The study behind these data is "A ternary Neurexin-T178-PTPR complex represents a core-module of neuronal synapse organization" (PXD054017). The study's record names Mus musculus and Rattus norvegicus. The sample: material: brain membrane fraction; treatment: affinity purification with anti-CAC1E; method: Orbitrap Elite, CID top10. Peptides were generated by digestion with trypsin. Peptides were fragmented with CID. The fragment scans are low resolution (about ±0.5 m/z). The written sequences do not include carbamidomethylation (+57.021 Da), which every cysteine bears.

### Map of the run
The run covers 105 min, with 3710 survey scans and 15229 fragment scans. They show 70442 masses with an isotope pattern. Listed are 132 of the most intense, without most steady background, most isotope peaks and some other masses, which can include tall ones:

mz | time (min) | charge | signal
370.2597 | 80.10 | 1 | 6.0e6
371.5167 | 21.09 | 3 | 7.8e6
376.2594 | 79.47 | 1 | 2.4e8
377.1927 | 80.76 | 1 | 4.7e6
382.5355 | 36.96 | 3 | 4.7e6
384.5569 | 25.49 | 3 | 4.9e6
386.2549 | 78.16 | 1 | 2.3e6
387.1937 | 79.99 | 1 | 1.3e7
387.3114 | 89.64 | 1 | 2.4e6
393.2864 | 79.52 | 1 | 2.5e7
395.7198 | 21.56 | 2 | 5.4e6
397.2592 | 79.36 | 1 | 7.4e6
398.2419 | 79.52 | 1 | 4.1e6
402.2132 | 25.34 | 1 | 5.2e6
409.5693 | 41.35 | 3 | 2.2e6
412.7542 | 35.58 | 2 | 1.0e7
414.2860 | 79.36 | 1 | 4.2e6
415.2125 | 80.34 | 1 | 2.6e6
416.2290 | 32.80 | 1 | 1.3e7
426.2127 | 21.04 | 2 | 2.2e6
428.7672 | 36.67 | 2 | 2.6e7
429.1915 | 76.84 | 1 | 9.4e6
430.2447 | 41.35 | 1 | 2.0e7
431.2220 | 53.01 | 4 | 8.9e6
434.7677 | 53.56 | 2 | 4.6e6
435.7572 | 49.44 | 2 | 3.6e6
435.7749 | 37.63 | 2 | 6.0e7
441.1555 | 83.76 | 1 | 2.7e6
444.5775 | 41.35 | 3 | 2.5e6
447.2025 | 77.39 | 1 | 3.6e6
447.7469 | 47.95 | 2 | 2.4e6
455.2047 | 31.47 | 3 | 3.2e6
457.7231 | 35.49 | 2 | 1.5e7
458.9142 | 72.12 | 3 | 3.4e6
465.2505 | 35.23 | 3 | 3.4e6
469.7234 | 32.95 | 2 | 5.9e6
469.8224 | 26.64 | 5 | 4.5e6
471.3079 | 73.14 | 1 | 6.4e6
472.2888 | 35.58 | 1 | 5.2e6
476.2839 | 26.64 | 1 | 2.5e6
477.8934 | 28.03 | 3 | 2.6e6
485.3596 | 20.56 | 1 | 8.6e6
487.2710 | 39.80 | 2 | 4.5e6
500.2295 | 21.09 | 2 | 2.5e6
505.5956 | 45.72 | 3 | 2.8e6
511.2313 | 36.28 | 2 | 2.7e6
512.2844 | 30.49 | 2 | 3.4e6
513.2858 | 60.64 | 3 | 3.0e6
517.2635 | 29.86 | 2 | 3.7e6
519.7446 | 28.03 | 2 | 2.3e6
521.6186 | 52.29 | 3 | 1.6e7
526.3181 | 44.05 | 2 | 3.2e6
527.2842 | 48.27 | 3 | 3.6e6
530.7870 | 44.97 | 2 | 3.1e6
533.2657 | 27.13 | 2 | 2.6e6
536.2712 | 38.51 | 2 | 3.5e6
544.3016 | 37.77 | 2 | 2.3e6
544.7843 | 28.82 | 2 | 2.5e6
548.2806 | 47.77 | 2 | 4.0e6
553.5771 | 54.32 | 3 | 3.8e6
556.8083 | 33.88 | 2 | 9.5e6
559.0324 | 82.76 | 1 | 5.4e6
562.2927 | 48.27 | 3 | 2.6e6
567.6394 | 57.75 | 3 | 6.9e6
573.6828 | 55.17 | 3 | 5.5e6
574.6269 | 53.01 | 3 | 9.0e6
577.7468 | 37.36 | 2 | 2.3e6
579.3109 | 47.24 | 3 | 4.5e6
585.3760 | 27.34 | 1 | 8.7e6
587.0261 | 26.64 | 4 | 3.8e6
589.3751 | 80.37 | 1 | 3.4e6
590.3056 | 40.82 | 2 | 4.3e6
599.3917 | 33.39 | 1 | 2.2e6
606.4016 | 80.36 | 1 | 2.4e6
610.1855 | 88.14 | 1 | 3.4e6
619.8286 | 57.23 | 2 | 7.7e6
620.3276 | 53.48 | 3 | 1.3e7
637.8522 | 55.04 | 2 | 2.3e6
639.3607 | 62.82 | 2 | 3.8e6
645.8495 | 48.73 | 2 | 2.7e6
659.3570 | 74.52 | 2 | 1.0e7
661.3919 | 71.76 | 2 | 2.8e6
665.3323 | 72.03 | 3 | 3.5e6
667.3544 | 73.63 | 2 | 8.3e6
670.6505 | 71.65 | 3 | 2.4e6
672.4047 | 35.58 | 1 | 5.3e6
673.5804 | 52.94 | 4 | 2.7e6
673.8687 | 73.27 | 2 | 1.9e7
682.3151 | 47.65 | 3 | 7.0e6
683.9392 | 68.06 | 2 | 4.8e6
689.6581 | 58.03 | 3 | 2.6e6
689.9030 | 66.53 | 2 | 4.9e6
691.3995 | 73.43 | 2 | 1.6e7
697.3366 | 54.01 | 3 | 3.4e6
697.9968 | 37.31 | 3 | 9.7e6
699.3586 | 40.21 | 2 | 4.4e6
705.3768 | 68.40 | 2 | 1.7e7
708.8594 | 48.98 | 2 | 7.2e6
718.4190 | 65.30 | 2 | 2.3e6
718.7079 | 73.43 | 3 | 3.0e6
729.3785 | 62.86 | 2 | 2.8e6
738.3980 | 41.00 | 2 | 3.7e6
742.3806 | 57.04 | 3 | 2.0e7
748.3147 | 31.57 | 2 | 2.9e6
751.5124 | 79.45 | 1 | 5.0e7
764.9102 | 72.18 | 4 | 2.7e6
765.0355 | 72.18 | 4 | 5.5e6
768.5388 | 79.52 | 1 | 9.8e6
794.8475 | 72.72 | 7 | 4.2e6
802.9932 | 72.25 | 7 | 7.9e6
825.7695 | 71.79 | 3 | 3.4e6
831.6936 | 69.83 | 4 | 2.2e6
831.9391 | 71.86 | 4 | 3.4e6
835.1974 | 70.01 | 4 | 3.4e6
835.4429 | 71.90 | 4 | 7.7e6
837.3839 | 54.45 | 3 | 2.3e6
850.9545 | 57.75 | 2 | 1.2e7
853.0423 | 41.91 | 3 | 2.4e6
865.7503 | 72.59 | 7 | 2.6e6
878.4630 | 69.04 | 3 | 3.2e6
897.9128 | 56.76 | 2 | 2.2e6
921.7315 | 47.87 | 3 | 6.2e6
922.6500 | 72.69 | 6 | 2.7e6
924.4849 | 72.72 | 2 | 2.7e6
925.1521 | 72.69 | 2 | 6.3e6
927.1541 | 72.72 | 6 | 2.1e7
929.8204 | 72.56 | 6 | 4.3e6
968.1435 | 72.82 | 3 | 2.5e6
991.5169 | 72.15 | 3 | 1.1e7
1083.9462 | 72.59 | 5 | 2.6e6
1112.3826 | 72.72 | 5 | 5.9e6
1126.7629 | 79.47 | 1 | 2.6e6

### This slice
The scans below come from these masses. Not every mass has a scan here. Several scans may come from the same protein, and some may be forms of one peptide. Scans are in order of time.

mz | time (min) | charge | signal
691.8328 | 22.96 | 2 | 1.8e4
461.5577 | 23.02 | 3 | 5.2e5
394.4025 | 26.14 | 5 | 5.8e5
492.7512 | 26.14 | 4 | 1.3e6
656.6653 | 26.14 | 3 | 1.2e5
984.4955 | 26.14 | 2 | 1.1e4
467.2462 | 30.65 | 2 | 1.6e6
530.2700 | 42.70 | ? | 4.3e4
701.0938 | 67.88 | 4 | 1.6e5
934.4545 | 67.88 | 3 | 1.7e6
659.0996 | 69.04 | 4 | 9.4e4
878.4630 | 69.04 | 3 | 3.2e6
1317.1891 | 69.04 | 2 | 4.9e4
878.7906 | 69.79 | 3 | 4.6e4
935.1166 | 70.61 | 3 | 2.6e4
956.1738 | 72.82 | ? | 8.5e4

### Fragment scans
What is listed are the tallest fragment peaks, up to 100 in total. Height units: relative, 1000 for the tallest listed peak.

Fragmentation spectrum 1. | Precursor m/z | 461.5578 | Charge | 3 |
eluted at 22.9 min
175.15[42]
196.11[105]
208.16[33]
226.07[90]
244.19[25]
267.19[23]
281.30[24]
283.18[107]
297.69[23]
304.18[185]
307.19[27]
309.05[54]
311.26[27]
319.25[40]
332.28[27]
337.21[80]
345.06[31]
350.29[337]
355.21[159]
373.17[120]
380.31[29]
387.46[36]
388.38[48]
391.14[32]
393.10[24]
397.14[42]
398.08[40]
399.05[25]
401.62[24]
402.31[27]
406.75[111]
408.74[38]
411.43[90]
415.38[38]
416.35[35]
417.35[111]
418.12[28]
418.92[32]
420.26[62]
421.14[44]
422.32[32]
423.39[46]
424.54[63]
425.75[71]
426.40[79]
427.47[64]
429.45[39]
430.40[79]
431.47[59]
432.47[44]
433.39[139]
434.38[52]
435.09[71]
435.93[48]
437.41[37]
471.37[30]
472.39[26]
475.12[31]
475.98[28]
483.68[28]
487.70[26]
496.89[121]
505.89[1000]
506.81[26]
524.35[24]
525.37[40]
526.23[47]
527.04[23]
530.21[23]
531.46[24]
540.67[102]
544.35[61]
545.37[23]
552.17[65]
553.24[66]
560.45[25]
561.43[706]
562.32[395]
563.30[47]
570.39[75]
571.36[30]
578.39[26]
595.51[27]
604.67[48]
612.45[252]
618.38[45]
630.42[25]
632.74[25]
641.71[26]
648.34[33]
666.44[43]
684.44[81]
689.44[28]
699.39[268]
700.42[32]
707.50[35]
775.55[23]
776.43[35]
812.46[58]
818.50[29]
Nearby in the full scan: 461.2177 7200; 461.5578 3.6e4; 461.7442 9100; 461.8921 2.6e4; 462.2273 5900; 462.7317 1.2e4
Peaks accounted for:
- y1, 175.15
- b2, 244.19
- y2, 304.18
- y5^2+, 350.29
- b3-H2O, 355.21
- b3, 373.17
- y6^2+, 406.75
- b7^2+, 411.43
- y3, 433.39
- y3 isotope, 434.38
- y8-H2O^2+, 496.89
- y8^2+, 505.89
- b9^2+, 540.67
- y9-H2O^2+, 561.43
- y4, 562.32
- y4 isotope, 563.30
- b6, 684.44
- y5, 699.39
- y5 isotope, 700.42
- y6, 812.46
Leading candidate: [Formyl]-SKEPTIHEEER
Estimated confidence: 50%
Lower-ranked matches: S[Formyl]KEPTIHEEER (confidence 20%); SK[Formyl]EPTIHEEER (confidence 20%)
Localization is not certain.

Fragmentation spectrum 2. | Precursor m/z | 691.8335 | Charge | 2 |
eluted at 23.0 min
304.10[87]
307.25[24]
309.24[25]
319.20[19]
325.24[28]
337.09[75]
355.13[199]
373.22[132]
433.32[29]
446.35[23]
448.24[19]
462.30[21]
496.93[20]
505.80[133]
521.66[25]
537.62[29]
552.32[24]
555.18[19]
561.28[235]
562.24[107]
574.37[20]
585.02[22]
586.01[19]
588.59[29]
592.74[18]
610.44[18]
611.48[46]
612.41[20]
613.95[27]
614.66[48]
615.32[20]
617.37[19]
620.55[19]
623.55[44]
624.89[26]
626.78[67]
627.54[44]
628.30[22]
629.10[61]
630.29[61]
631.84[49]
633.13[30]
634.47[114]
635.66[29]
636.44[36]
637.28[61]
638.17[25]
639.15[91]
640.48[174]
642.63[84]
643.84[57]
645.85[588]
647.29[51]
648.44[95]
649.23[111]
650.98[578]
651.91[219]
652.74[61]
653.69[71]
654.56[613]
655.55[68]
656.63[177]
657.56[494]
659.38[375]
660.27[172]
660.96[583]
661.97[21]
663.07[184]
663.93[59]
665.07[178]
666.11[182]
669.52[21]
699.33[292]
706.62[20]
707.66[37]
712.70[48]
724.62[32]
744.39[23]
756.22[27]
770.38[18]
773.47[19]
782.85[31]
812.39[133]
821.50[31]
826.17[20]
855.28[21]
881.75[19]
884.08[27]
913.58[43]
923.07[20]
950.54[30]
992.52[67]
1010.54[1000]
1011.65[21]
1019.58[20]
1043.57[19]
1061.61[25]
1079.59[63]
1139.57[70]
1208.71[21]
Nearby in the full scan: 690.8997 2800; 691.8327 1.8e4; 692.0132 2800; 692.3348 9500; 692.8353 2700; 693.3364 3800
Peaks accounted for:
- y2, 304.10
- b3-H2O, 355.13
- b3, 373.22
- y3, 433.32
- y8^2+, 505.80
- y9-H2O^2+, 561.28
- y4, 562.24
- y10^2+, 634.47
- y5, 699.33
- y6, 812.39
- b7, 821.50
- b8, 950.54
- y8-H2O, 992.52
- y8, 1010.54
- y8 isotope, 1011.65
- b9-H2O, 1061.61
- b9, 1079.59
- y9, 1139.57
- b10, 1208.71
Leading candidate: S[Formyl]KEPTIHEEER
Estimated confidence: 55%
Lower-ranked matches: SK[Formyl]EPTIHEEER (confidence 20%); [Formyl]-SKEPTIHEEER (confidence 15%)
Localization is not certain.

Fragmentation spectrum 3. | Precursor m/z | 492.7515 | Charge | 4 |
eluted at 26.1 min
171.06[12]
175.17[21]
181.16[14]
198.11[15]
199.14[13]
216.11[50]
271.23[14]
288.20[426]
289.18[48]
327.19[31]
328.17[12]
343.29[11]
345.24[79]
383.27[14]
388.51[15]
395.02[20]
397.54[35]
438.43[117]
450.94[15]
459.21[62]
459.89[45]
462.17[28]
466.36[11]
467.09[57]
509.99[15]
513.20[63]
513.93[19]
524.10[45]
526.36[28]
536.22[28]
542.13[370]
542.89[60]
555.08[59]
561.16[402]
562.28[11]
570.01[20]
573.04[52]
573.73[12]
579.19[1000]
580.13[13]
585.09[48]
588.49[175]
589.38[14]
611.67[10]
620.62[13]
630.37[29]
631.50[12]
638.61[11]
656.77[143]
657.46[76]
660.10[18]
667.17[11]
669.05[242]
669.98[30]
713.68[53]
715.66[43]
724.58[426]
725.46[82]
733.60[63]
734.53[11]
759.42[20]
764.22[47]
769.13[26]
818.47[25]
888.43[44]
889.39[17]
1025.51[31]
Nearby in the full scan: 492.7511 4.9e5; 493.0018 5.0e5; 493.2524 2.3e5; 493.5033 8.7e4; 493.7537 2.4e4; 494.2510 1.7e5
Peaks accounted for:
- y1, 175.17
- b2, 216.11
- y2, 288.20
- b3-H2O, 327.19
- b3, 345.24
- y10^3+, 438.43
- y7^2+, 459.21
- y4-H2O, 513.20
- y8^2+, 524.10
- y13^3+, 542.13
- b14^3+, 561.16
- y14-H2O^3+ or y9-H2O^2+, 579.19
- y9^2+, 588.49
- y10^2+, 656.77
- b11^2+, 669.05
- y11^2+, 713.68
- y12^2+, 764.22
Leading candidate: SKEPTIHEEERTQDLR
Estimated confidence: 99%

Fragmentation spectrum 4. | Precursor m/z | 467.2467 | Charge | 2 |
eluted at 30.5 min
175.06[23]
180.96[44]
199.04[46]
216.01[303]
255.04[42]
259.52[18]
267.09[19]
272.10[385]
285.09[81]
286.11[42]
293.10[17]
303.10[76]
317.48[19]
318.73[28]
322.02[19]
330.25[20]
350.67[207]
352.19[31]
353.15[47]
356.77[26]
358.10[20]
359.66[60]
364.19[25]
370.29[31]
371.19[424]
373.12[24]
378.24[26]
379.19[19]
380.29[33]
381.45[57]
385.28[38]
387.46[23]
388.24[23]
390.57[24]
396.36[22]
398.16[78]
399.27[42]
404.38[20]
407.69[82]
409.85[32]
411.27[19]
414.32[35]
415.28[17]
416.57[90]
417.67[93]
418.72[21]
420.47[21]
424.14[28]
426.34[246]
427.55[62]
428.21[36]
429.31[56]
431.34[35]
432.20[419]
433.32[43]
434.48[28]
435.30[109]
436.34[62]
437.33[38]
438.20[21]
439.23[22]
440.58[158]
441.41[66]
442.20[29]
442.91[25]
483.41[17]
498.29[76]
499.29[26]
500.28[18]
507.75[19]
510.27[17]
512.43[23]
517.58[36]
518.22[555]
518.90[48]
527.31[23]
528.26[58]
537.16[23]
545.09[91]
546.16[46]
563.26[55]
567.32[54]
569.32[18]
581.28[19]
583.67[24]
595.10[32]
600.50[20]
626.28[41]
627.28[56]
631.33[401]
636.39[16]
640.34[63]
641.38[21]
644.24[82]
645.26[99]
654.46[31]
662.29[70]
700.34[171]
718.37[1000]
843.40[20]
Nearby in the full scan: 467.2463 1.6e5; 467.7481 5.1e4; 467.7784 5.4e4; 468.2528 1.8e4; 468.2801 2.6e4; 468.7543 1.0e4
Peaks accounted for:
- y1, 175.06
- b2-NH3, 199.04
- b2, 216.01
- y2, 272.10
- b3-H2O, 285.09
- b3, 303.10
- y6-H2O^2+, 350.67
- y3-H2O, 353.15
- y3, 371.19
- b4-H2O, 398.16
- y7-H2O^2+, 407.69
- y7^2+, 416.57
- y4, 518.22
- b5-H2O, 545.09
- b5, 563.26
- y5, 631.33
- b6-H2O, 644.24
- b6-NH3, 645.26
- b6, 662.29
- y6-H2O, 700.34
- y6, 718.37
Leading candidate: TNSLM[Oxidation]VPR
Estimated confidence: 99%

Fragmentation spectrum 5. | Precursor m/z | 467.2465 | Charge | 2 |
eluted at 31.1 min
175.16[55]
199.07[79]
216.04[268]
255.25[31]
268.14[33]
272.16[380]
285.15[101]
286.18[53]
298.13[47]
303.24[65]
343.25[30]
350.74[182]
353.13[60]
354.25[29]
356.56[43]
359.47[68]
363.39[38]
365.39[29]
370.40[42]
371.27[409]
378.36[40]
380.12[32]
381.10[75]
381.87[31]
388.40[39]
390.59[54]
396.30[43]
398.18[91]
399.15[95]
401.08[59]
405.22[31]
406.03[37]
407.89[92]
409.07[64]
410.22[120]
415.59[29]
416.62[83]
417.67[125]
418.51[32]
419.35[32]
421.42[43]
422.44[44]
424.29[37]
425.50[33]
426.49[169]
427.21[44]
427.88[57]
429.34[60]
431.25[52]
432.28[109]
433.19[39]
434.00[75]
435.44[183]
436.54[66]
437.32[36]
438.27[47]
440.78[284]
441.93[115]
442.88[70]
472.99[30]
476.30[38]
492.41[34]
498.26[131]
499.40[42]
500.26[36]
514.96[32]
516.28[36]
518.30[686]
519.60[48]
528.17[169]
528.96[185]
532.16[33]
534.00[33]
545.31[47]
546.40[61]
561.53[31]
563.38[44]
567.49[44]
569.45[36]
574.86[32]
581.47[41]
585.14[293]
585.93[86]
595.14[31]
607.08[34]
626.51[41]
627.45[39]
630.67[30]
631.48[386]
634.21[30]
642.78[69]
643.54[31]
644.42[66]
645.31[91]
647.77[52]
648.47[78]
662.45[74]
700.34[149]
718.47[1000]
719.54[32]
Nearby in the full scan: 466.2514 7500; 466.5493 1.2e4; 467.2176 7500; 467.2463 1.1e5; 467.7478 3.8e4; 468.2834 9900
The same precursor as scan 4. The peaks in common include scan 4's b2, b3, y1, y2, y3, y4, y5 and y6.
Peaks accounted for:
- y1, 175.16
- b2-NH3, 199.07
- b2, 216.04
- y2, 272.16
- b3-H2O, 285.15
- b3, 303.24
- y3, 371.27
- b4-H2O, 398.18
- b4-NH3, 399.15
- y7-H2O^2+, 407.89
- y4, 518.30
- b5-H2O, 545.31
- y5, 631.48
- b6-NH3, 645.31
- y6, 718.47
- y6 isotope, 719.54
Leading candidate: TNSLM[Oxidation]VPR
Estimated confidence: 99%

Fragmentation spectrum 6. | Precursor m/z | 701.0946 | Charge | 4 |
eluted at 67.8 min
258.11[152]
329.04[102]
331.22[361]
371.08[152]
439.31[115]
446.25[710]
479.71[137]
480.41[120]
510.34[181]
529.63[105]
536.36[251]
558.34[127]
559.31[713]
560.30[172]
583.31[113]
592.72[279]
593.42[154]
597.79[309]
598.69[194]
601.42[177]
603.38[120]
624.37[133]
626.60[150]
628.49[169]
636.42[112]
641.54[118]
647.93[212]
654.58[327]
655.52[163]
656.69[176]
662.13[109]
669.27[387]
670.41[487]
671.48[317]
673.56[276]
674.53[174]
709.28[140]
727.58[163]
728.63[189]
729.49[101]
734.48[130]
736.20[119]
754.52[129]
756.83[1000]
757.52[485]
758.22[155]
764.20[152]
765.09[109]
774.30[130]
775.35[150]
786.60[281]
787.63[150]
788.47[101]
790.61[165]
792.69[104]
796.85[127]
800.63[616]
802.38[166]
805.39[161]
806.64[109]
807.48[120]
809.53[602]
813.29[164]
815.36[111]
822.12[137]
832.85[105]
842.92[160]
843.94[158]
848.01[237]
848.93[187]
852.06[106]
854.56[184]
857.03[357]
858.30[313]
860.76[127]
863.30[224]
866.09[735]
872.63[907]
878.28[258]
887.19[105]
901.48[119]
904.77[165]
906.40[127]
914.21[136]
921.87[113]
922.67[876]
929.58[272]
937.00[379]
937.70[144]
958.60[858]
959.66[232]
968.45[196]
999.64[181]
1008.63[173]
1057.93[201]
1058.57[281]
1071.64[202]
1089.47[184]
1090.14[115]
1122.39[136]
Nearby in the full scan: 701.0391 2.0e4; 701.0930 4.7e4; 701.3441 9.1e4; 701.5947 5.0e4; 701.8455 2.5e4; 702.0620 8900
Peaks accounted for:
- b3, 258.11
- y3, 331.22
- y4, 446.25
- y5, 559.31
- y5 isotope, 560.30
- b6-H2O, 583.31
- b6, 601.42
- y14^2+, 756.83
- y7, 786.60
- y7 isotope, 787.63
- y15^2+, 800.63
- b16^2+, 809.53
- b17-H2O^2+, 857.03
- b8, 858.30
- b17^2+, 866.09
- y17^2+, 872.63
- y8, 901.48
- b18^2+, 922.67
- b9, 929.58
- y18^2+, 937.00
- y9, 958.60
- y9 isotope, 959.66
- b20^2+, 1008.63
- b10, 1058.57
- y10, 1071.64
Leading candidate: DAALTEQEAEGSSEQALLGDVQLDVGR
Estimated confidence: 99%

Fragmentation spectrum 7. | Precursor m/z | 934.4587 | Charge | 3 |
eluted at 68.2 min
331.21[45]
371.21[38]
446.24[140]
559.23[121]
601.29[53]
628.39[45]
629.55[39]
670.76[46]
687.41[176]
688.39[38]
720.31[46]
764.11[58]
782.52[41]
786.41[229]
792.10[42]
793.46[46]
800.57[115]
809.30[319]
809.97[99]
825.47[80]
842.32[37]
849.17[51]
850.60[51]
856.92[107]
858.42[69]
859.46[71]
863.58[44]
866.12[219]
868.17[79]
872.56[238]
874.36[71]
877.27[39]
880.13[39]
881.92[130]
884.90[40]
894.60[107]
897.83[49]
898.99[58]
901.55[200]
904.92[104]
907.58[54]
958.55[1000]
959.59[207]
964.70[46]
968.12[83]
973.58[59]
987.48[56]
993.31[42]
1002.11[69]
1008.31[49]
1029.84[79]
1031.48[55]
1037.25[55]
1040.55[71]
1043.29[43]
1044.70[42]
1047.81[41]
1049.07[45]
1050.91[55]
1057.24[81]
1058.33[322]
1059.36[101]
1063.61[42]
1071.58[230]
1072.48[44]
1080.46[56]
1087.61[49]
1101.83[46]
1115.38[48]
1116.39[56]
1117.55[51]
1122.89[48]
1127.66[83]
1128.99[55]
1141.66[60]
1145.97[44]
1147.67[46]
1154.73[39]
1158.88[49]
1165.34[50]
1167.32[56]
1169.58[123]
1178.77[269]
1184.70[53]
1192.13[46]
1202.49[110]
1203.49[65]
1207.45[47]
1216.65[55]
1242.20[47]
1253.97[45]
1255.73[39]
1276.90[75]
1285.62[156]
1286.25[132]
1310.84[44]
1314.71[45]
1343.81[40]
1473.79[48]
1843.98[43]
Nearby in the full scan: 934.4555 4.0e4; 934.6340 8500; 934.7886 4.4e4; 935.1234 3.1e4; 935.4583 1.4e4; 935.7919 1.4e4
The same neutral mass as scan 6, in a different charge state and at about the same time. Shared peaks include scan 6's y3, y4, y5, y7, y8, y9, y10 and y17^2+.
Peaks accounted for:
- y3, 331.21
- b4, 371.21
- y4, 446.24
- y5, 559.23
- b6, 601.29
- y12^2+, 628.39
- y6, 687.41
- y6 isotope, 688.39
- y7, 786.41
- y15^2+ or b16-H2O^2+, 800.57
- b16^2+, 809.30
- b17-H2O^2+, 856.92
- b8, 858.42
- b17^2+, 866.12
- y17^2+, 872.56
- y8, 901.55
- y9, 958.55
- y9 isotope, 959.59
- y20^2+, 1037.25
- b10-H2O, 1040.55
- b21^2+ or b10, 1058.33
- y10, 1071.58
- y10 isotope, 1072.48
- b23-H2O^2+, 1169.58
- b23^2+, 1178.77
- y11, 1184.70
- b12, 1202.49
- b12 isotope, 1203.49
- y12, 1255.73
- b25^2+, 1285.62
- y26^2+, 1343.81
- b18, 1843.98
Leading candidate: DAALTEQEAEGSSEQALLGDVQLDVGR
Estimated confidence: 99%

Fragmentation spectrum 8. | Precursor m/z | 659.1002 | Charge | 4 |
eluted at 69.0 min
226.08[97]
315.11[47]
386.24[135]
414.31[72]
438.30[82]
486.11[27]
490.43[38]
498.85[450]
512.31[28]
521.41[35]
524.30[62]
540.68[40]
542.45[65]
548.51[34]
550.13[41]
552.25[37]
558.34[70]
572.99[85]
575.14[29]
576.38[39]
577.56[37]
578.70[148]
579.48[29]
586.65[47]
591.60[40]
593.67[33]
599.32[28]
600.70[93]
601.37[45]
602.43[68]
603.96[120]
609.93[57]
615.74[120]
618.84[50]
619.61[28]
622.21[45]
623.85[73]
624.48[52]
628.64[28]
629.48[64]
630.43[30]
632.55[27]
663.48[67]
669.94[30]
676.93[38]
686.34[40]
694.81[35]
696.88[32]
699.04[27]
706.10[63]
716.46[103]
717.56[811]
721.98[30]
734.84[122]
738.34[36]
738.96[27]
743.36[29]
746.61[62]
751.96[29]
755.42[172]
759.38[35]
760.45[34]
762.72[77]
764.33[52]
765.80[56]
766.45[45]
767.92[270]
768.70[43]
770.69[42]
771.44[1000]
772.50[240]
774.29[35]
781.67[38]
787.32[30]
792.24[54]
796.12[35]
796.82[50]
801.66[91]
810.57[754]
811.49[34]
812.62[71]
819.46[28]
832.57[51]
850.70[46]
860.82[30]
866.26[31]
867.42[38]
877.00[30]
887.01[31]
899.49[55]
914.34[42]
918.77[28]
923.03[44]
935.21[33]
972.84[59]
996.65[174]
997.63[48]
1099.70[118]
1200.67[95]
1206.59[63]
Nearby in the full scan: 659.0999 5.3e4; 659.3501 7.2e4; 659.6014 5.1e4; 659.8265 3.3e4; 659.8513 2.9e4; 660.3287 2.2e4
Peaks accounted for:
- y9^2+, 498.85
- b7, 542.45
- b13^2+, 600.70
- y13^2+, 717.56
- b16^2+, 755.42
- y14^2+, 767.92
- y7, 771.44
- y7 isotope, 772.50
- b17-H2O^2+, 810.57
- y15^2+, 832.57
- y9, 996.65
- y9 isotope, 997.63
- b12, 1099.70
- b13, 1200.67
Leading candidate: GSGLVGALDEAETPLVQPQPELEVGK
Estimated confidence: 90%

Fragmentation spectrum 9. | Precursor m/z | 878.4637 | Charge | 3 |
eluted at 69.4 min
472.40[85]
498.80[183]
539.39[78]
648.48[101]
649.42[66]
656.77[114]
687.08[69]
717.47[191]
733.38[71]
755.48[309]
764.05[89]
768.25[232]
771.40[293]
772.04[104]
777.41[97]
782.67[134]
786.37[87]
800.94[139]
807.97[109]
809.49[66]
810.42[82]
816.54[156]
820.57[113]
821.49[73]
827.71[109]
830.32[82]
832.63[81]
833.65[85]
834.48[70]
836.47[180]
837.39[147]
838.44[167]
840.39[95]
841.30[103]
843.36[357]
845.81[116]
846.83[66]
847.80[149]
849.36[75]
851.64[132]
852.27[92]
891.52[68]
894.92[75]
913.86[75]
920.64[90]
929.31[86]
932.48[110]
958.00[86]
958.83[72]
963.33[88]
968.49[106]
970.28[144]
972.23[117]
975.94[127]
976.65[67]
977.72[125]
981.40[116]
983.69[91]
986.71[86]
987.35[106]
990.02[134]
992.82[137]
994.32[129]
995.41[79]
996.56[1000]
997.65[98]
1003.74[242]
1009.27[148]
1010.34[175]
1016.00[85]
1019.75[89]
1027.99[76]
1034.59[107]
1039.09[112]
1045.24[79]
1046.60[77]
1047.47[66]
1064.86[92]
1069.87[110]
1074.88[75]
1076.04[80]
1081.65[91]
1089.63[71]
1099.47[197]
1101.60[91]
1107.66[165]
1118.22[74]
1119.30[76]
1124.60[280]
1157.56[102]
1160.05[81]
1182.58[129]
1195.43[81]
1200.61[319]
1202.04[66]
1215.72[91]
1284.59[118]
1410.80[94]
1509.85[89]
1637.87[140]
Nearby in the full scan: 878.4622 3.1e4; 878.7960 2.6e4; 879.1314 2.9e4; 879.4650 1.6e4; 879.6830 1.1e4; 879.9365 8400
Same neutral mass as scan 8, at another charge and at about the same time. Recurring here: scan 8's b13, b16^2+, y7, y9, y9^2+, y13^2+, y14^2+ and y15^2+.
Peaks accounted for:
- y9^2+, 498.80
- y13^2+, 717.47
- b16^2+, 755.48
- y14^2+, 768.25
- y7, 771.40
- b17-H2O^2+, 810.42
- y15^2+, 832.63
- y17^2+ or b19^2+, 932.48
- y18^2+, 990.02
- y9, 996.56
- y9 isotope, 997.65
- b21^2+, 1045.24
- y19^2+, 1046.60
- b12, 1099.47
- b22^2+ or y21-H2O^2+, 1101.60
- y10, 1124.60
- y22^2+, 1160.05
- b13-H2O, 1182.58
- b13, 1200.61
- b24^2+, 1215.72
- b15, 1410.80
- b16, 1509.85
- b17, 1637.87
Leading candidate: GSGLVGALDEAETPLVQPQPELEVGK
Estimated confidence: 90%

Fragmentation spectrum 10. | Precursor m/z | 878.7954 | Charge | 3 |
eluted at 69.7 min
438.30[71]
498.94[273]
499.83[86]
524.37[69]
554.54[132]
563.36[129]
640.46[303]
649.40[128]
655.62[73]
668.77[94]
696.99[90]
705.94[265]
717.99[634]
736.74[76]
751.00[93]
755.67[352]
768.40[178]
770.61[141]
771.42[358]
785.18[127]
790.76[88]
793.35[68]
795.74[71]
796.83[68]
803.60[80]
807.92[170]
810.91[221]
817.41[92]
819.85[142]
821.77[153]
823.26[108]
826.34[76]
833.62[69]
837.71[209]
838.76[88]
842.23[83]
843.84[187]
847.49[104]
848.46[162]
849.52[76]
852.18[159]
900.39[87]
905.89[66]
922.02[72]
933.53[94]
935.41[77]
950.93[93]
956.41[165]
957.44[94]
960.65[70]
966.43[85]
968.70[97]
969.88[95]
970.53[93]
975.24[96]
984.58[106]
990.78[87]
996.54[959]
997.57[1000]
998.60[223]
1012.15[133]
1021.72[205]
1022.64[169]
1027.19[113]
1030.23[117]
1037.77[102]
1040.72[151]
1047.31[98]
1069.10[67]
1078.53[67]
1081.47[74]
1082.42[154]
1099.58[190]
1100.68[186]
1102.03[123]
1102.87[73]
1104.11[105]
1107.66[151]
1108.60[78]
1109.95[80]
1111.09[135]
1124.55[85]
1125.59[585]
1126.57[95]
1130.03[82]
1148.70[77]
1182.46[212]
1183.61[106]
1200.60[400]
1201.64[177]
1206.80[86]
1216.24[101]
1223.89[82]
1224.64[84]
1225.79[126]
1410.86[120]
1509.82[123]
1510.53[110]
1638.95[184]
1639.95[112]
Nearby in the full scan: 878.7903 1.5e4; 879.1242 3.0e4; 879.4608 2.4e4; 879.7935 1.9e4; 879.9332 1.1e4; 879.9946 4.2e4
Compared with scan 8, the neutral mass is about 0.99 Da heavier. Shared peaks include that scan's b12, b13, b16^2+, y7, y9, y9^2+, y13^2+ and y14^2+.
Peaks accounted for:
- y9^2+, 498.94
- b7-H2O, 524.37
- y10^2+, 563.36
- b14-H2O^2+, 640.46
- b14^2+, 649.40
- b15-H2O^2+, 696.99
- b15^2+, 705.94
- y13^2+, 717.99
- b16^2+, 755.67
- y14^2+, 768.40
- y7, 771.42
- b17-H2O^2+, 810.91
- b17^2+, 819.85
- b11, 970.53
- y18^2+, 990.78
- y9, 996.54
- y19^2+, 1047.31
- b12-H2O, 1081.47
- b12, 1099.58
- b22^2+ or y21-H2O^2+, 1102.03
- y21^2+, 1111.09
- y10, 1125.59
- y10 isotope, 1126.57
- b13, 1200.60
- b13 isotope, 1201.64
- b24^2+, 1216.24
- y11, 1224.64
- b15, 1410.86
- b16, 1509.82
- b17, 1638.95
- b17 isotope, 1639.95
Leading candidate: GSGLVGALDEAETPLVQ[Deamidated]PQPELEVGK
Estimated confidence: 75%
Lower-ranked matches: GSGLVGALDEAETPLVQPQ[Deamidated]PELEVGK (confidence 15%)
Localization is not certain.

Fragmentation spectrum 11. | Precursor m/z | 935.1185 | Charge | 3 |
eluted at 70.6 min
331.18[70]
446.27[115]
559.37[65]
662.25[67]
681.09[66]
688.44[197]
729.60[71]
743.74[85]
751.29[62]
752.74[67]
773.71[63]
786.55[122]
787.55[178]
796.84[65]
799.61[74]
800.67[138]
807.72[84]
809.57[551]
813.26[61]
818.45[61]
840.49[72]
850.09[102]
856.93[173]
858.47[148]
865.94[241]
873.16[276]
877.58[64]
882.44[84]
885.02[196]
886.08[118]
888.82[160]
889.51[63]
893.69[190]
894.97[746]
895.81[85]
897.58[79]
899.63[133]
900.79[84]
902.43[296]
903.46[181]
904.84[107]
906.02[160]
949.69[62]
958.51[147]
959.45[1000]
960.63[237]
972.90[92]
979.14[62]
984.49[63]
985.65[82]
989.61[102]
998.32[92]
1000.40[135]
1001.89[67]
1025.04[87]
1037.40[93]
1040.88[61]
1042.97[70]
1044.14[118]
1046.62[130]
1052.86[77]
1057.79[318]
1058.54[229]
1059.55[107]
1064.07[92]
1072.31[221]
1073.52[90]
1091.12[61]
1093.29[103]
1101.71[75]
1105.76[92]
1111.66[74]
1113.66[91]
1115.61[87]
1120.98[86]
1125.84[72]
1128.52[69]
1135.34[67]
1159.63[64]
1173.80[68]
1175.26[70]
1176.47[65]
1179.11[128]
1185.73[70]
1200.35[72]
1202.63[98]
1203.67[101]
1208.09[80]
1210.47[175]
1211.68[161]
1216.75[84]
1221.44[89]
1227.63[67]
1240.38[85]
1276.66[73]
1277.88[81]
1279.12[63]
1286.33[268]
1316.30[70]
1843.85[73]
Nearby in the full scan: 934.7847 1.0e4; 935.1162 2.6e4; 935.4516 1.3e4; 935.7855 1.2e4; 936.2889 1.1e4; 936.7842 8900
Peaks accounted for:
- y3, 331.18
- y4, 446.27
- y5, 559.37
- y6, 688.44
- b7, 729.60
- y7, 787.55
- b16^2+, 809.57
- b8-H2O, 840.49
- b17-H2O^2+, 856.93
- b8, 858.47
- b17^2+, 865.94
- y17^2+, 873.16
- y8, 902.43
- y8 isotope, 903.46
- y9, 959.45
- y9 isotope, 960.63
- y19^2+, 972.90
- y20^2+, 1037.40
- b21^2+, 1057.79
- y21^2+, 1101.71
- b22-H2O^2+, 1113.66
- b11, 1115.61
- b23^2+, 1179.11
- y11, 1185.73
- b12, 1202.63
- y23^2+, 1216.75
- b24-H2O^2+, 1227.63
- b25^2+, 1286.33
- b18, 1843.85
Leading candidate: DAALTEQEAEGSSEQALLGDVQ[Deamidated]LDVGR as its M+1 isotope
Estimated confidence: 90%

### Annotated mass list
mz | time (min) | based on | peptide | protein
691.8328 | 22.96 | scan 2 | S[Formyl]KEPTIHEEER (site uncertain) | Cacna1e
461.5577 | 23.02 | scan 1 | [Formyl]-SKEPTIHEEER (site uncertain) | Cacna1e
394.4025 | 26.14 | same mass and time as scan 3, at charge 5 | SKEPTIHEEERTQDLR | Cacna1e
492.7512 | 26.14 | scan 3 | SKEPTIHEEERTQDLR | Cacna1e
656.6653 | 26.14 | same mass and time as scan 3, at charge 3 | SKEPTIHEEERTQDLR | Cacna1e
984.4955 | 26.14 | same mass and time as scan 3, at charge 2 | SKEPTIHEEERTQDLR | Cacna1e
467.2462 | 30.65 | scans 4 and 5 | TNSLM[Oxidation]VPR | Cacna1e
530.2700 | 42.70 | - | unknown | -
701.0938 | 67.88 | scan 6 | DAALTEQEAEGSSEQALLGDVQLDVGR | Cacna1e
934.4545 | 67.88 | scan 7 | DAALTEQEAEGSSEQALLGDVQLDVGR | Cacna1e
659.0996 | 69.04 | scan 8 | GSGLVGALDEAETPLVQPQPELEVGK | Cacna1e
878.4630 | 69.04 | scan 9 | GSGLVGALDEAETPLVQPQPELEVGK | Cacna1e
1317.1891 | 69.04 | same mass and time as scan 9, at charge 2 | GSGLVGALDEAETPLVQPQPELEVGK | Cacna1e
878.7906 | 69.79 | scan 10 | GSGLVGALDEAETPLVQ[Deamidated]PQPELEVGK (site uncertain) | Cacna1e
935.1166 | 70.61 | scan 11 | DAALTEQEAEGSSEQALLGDVQ[Deamidated]LDVGR as its M+1 isotope | Cacna1e
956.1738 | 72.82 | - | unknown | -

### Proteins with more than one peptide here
- Scans 1, 2, 3, 4, 5, 6, 7, 8, 9, 10 and 11: 5 peptides of Voltage-dependent R-type calcium channel subunit alpha-1E (Cacna1e, Q61290, Mus musculus). These scans cover residues 969-984 and 986-1046 of its 2272 residues.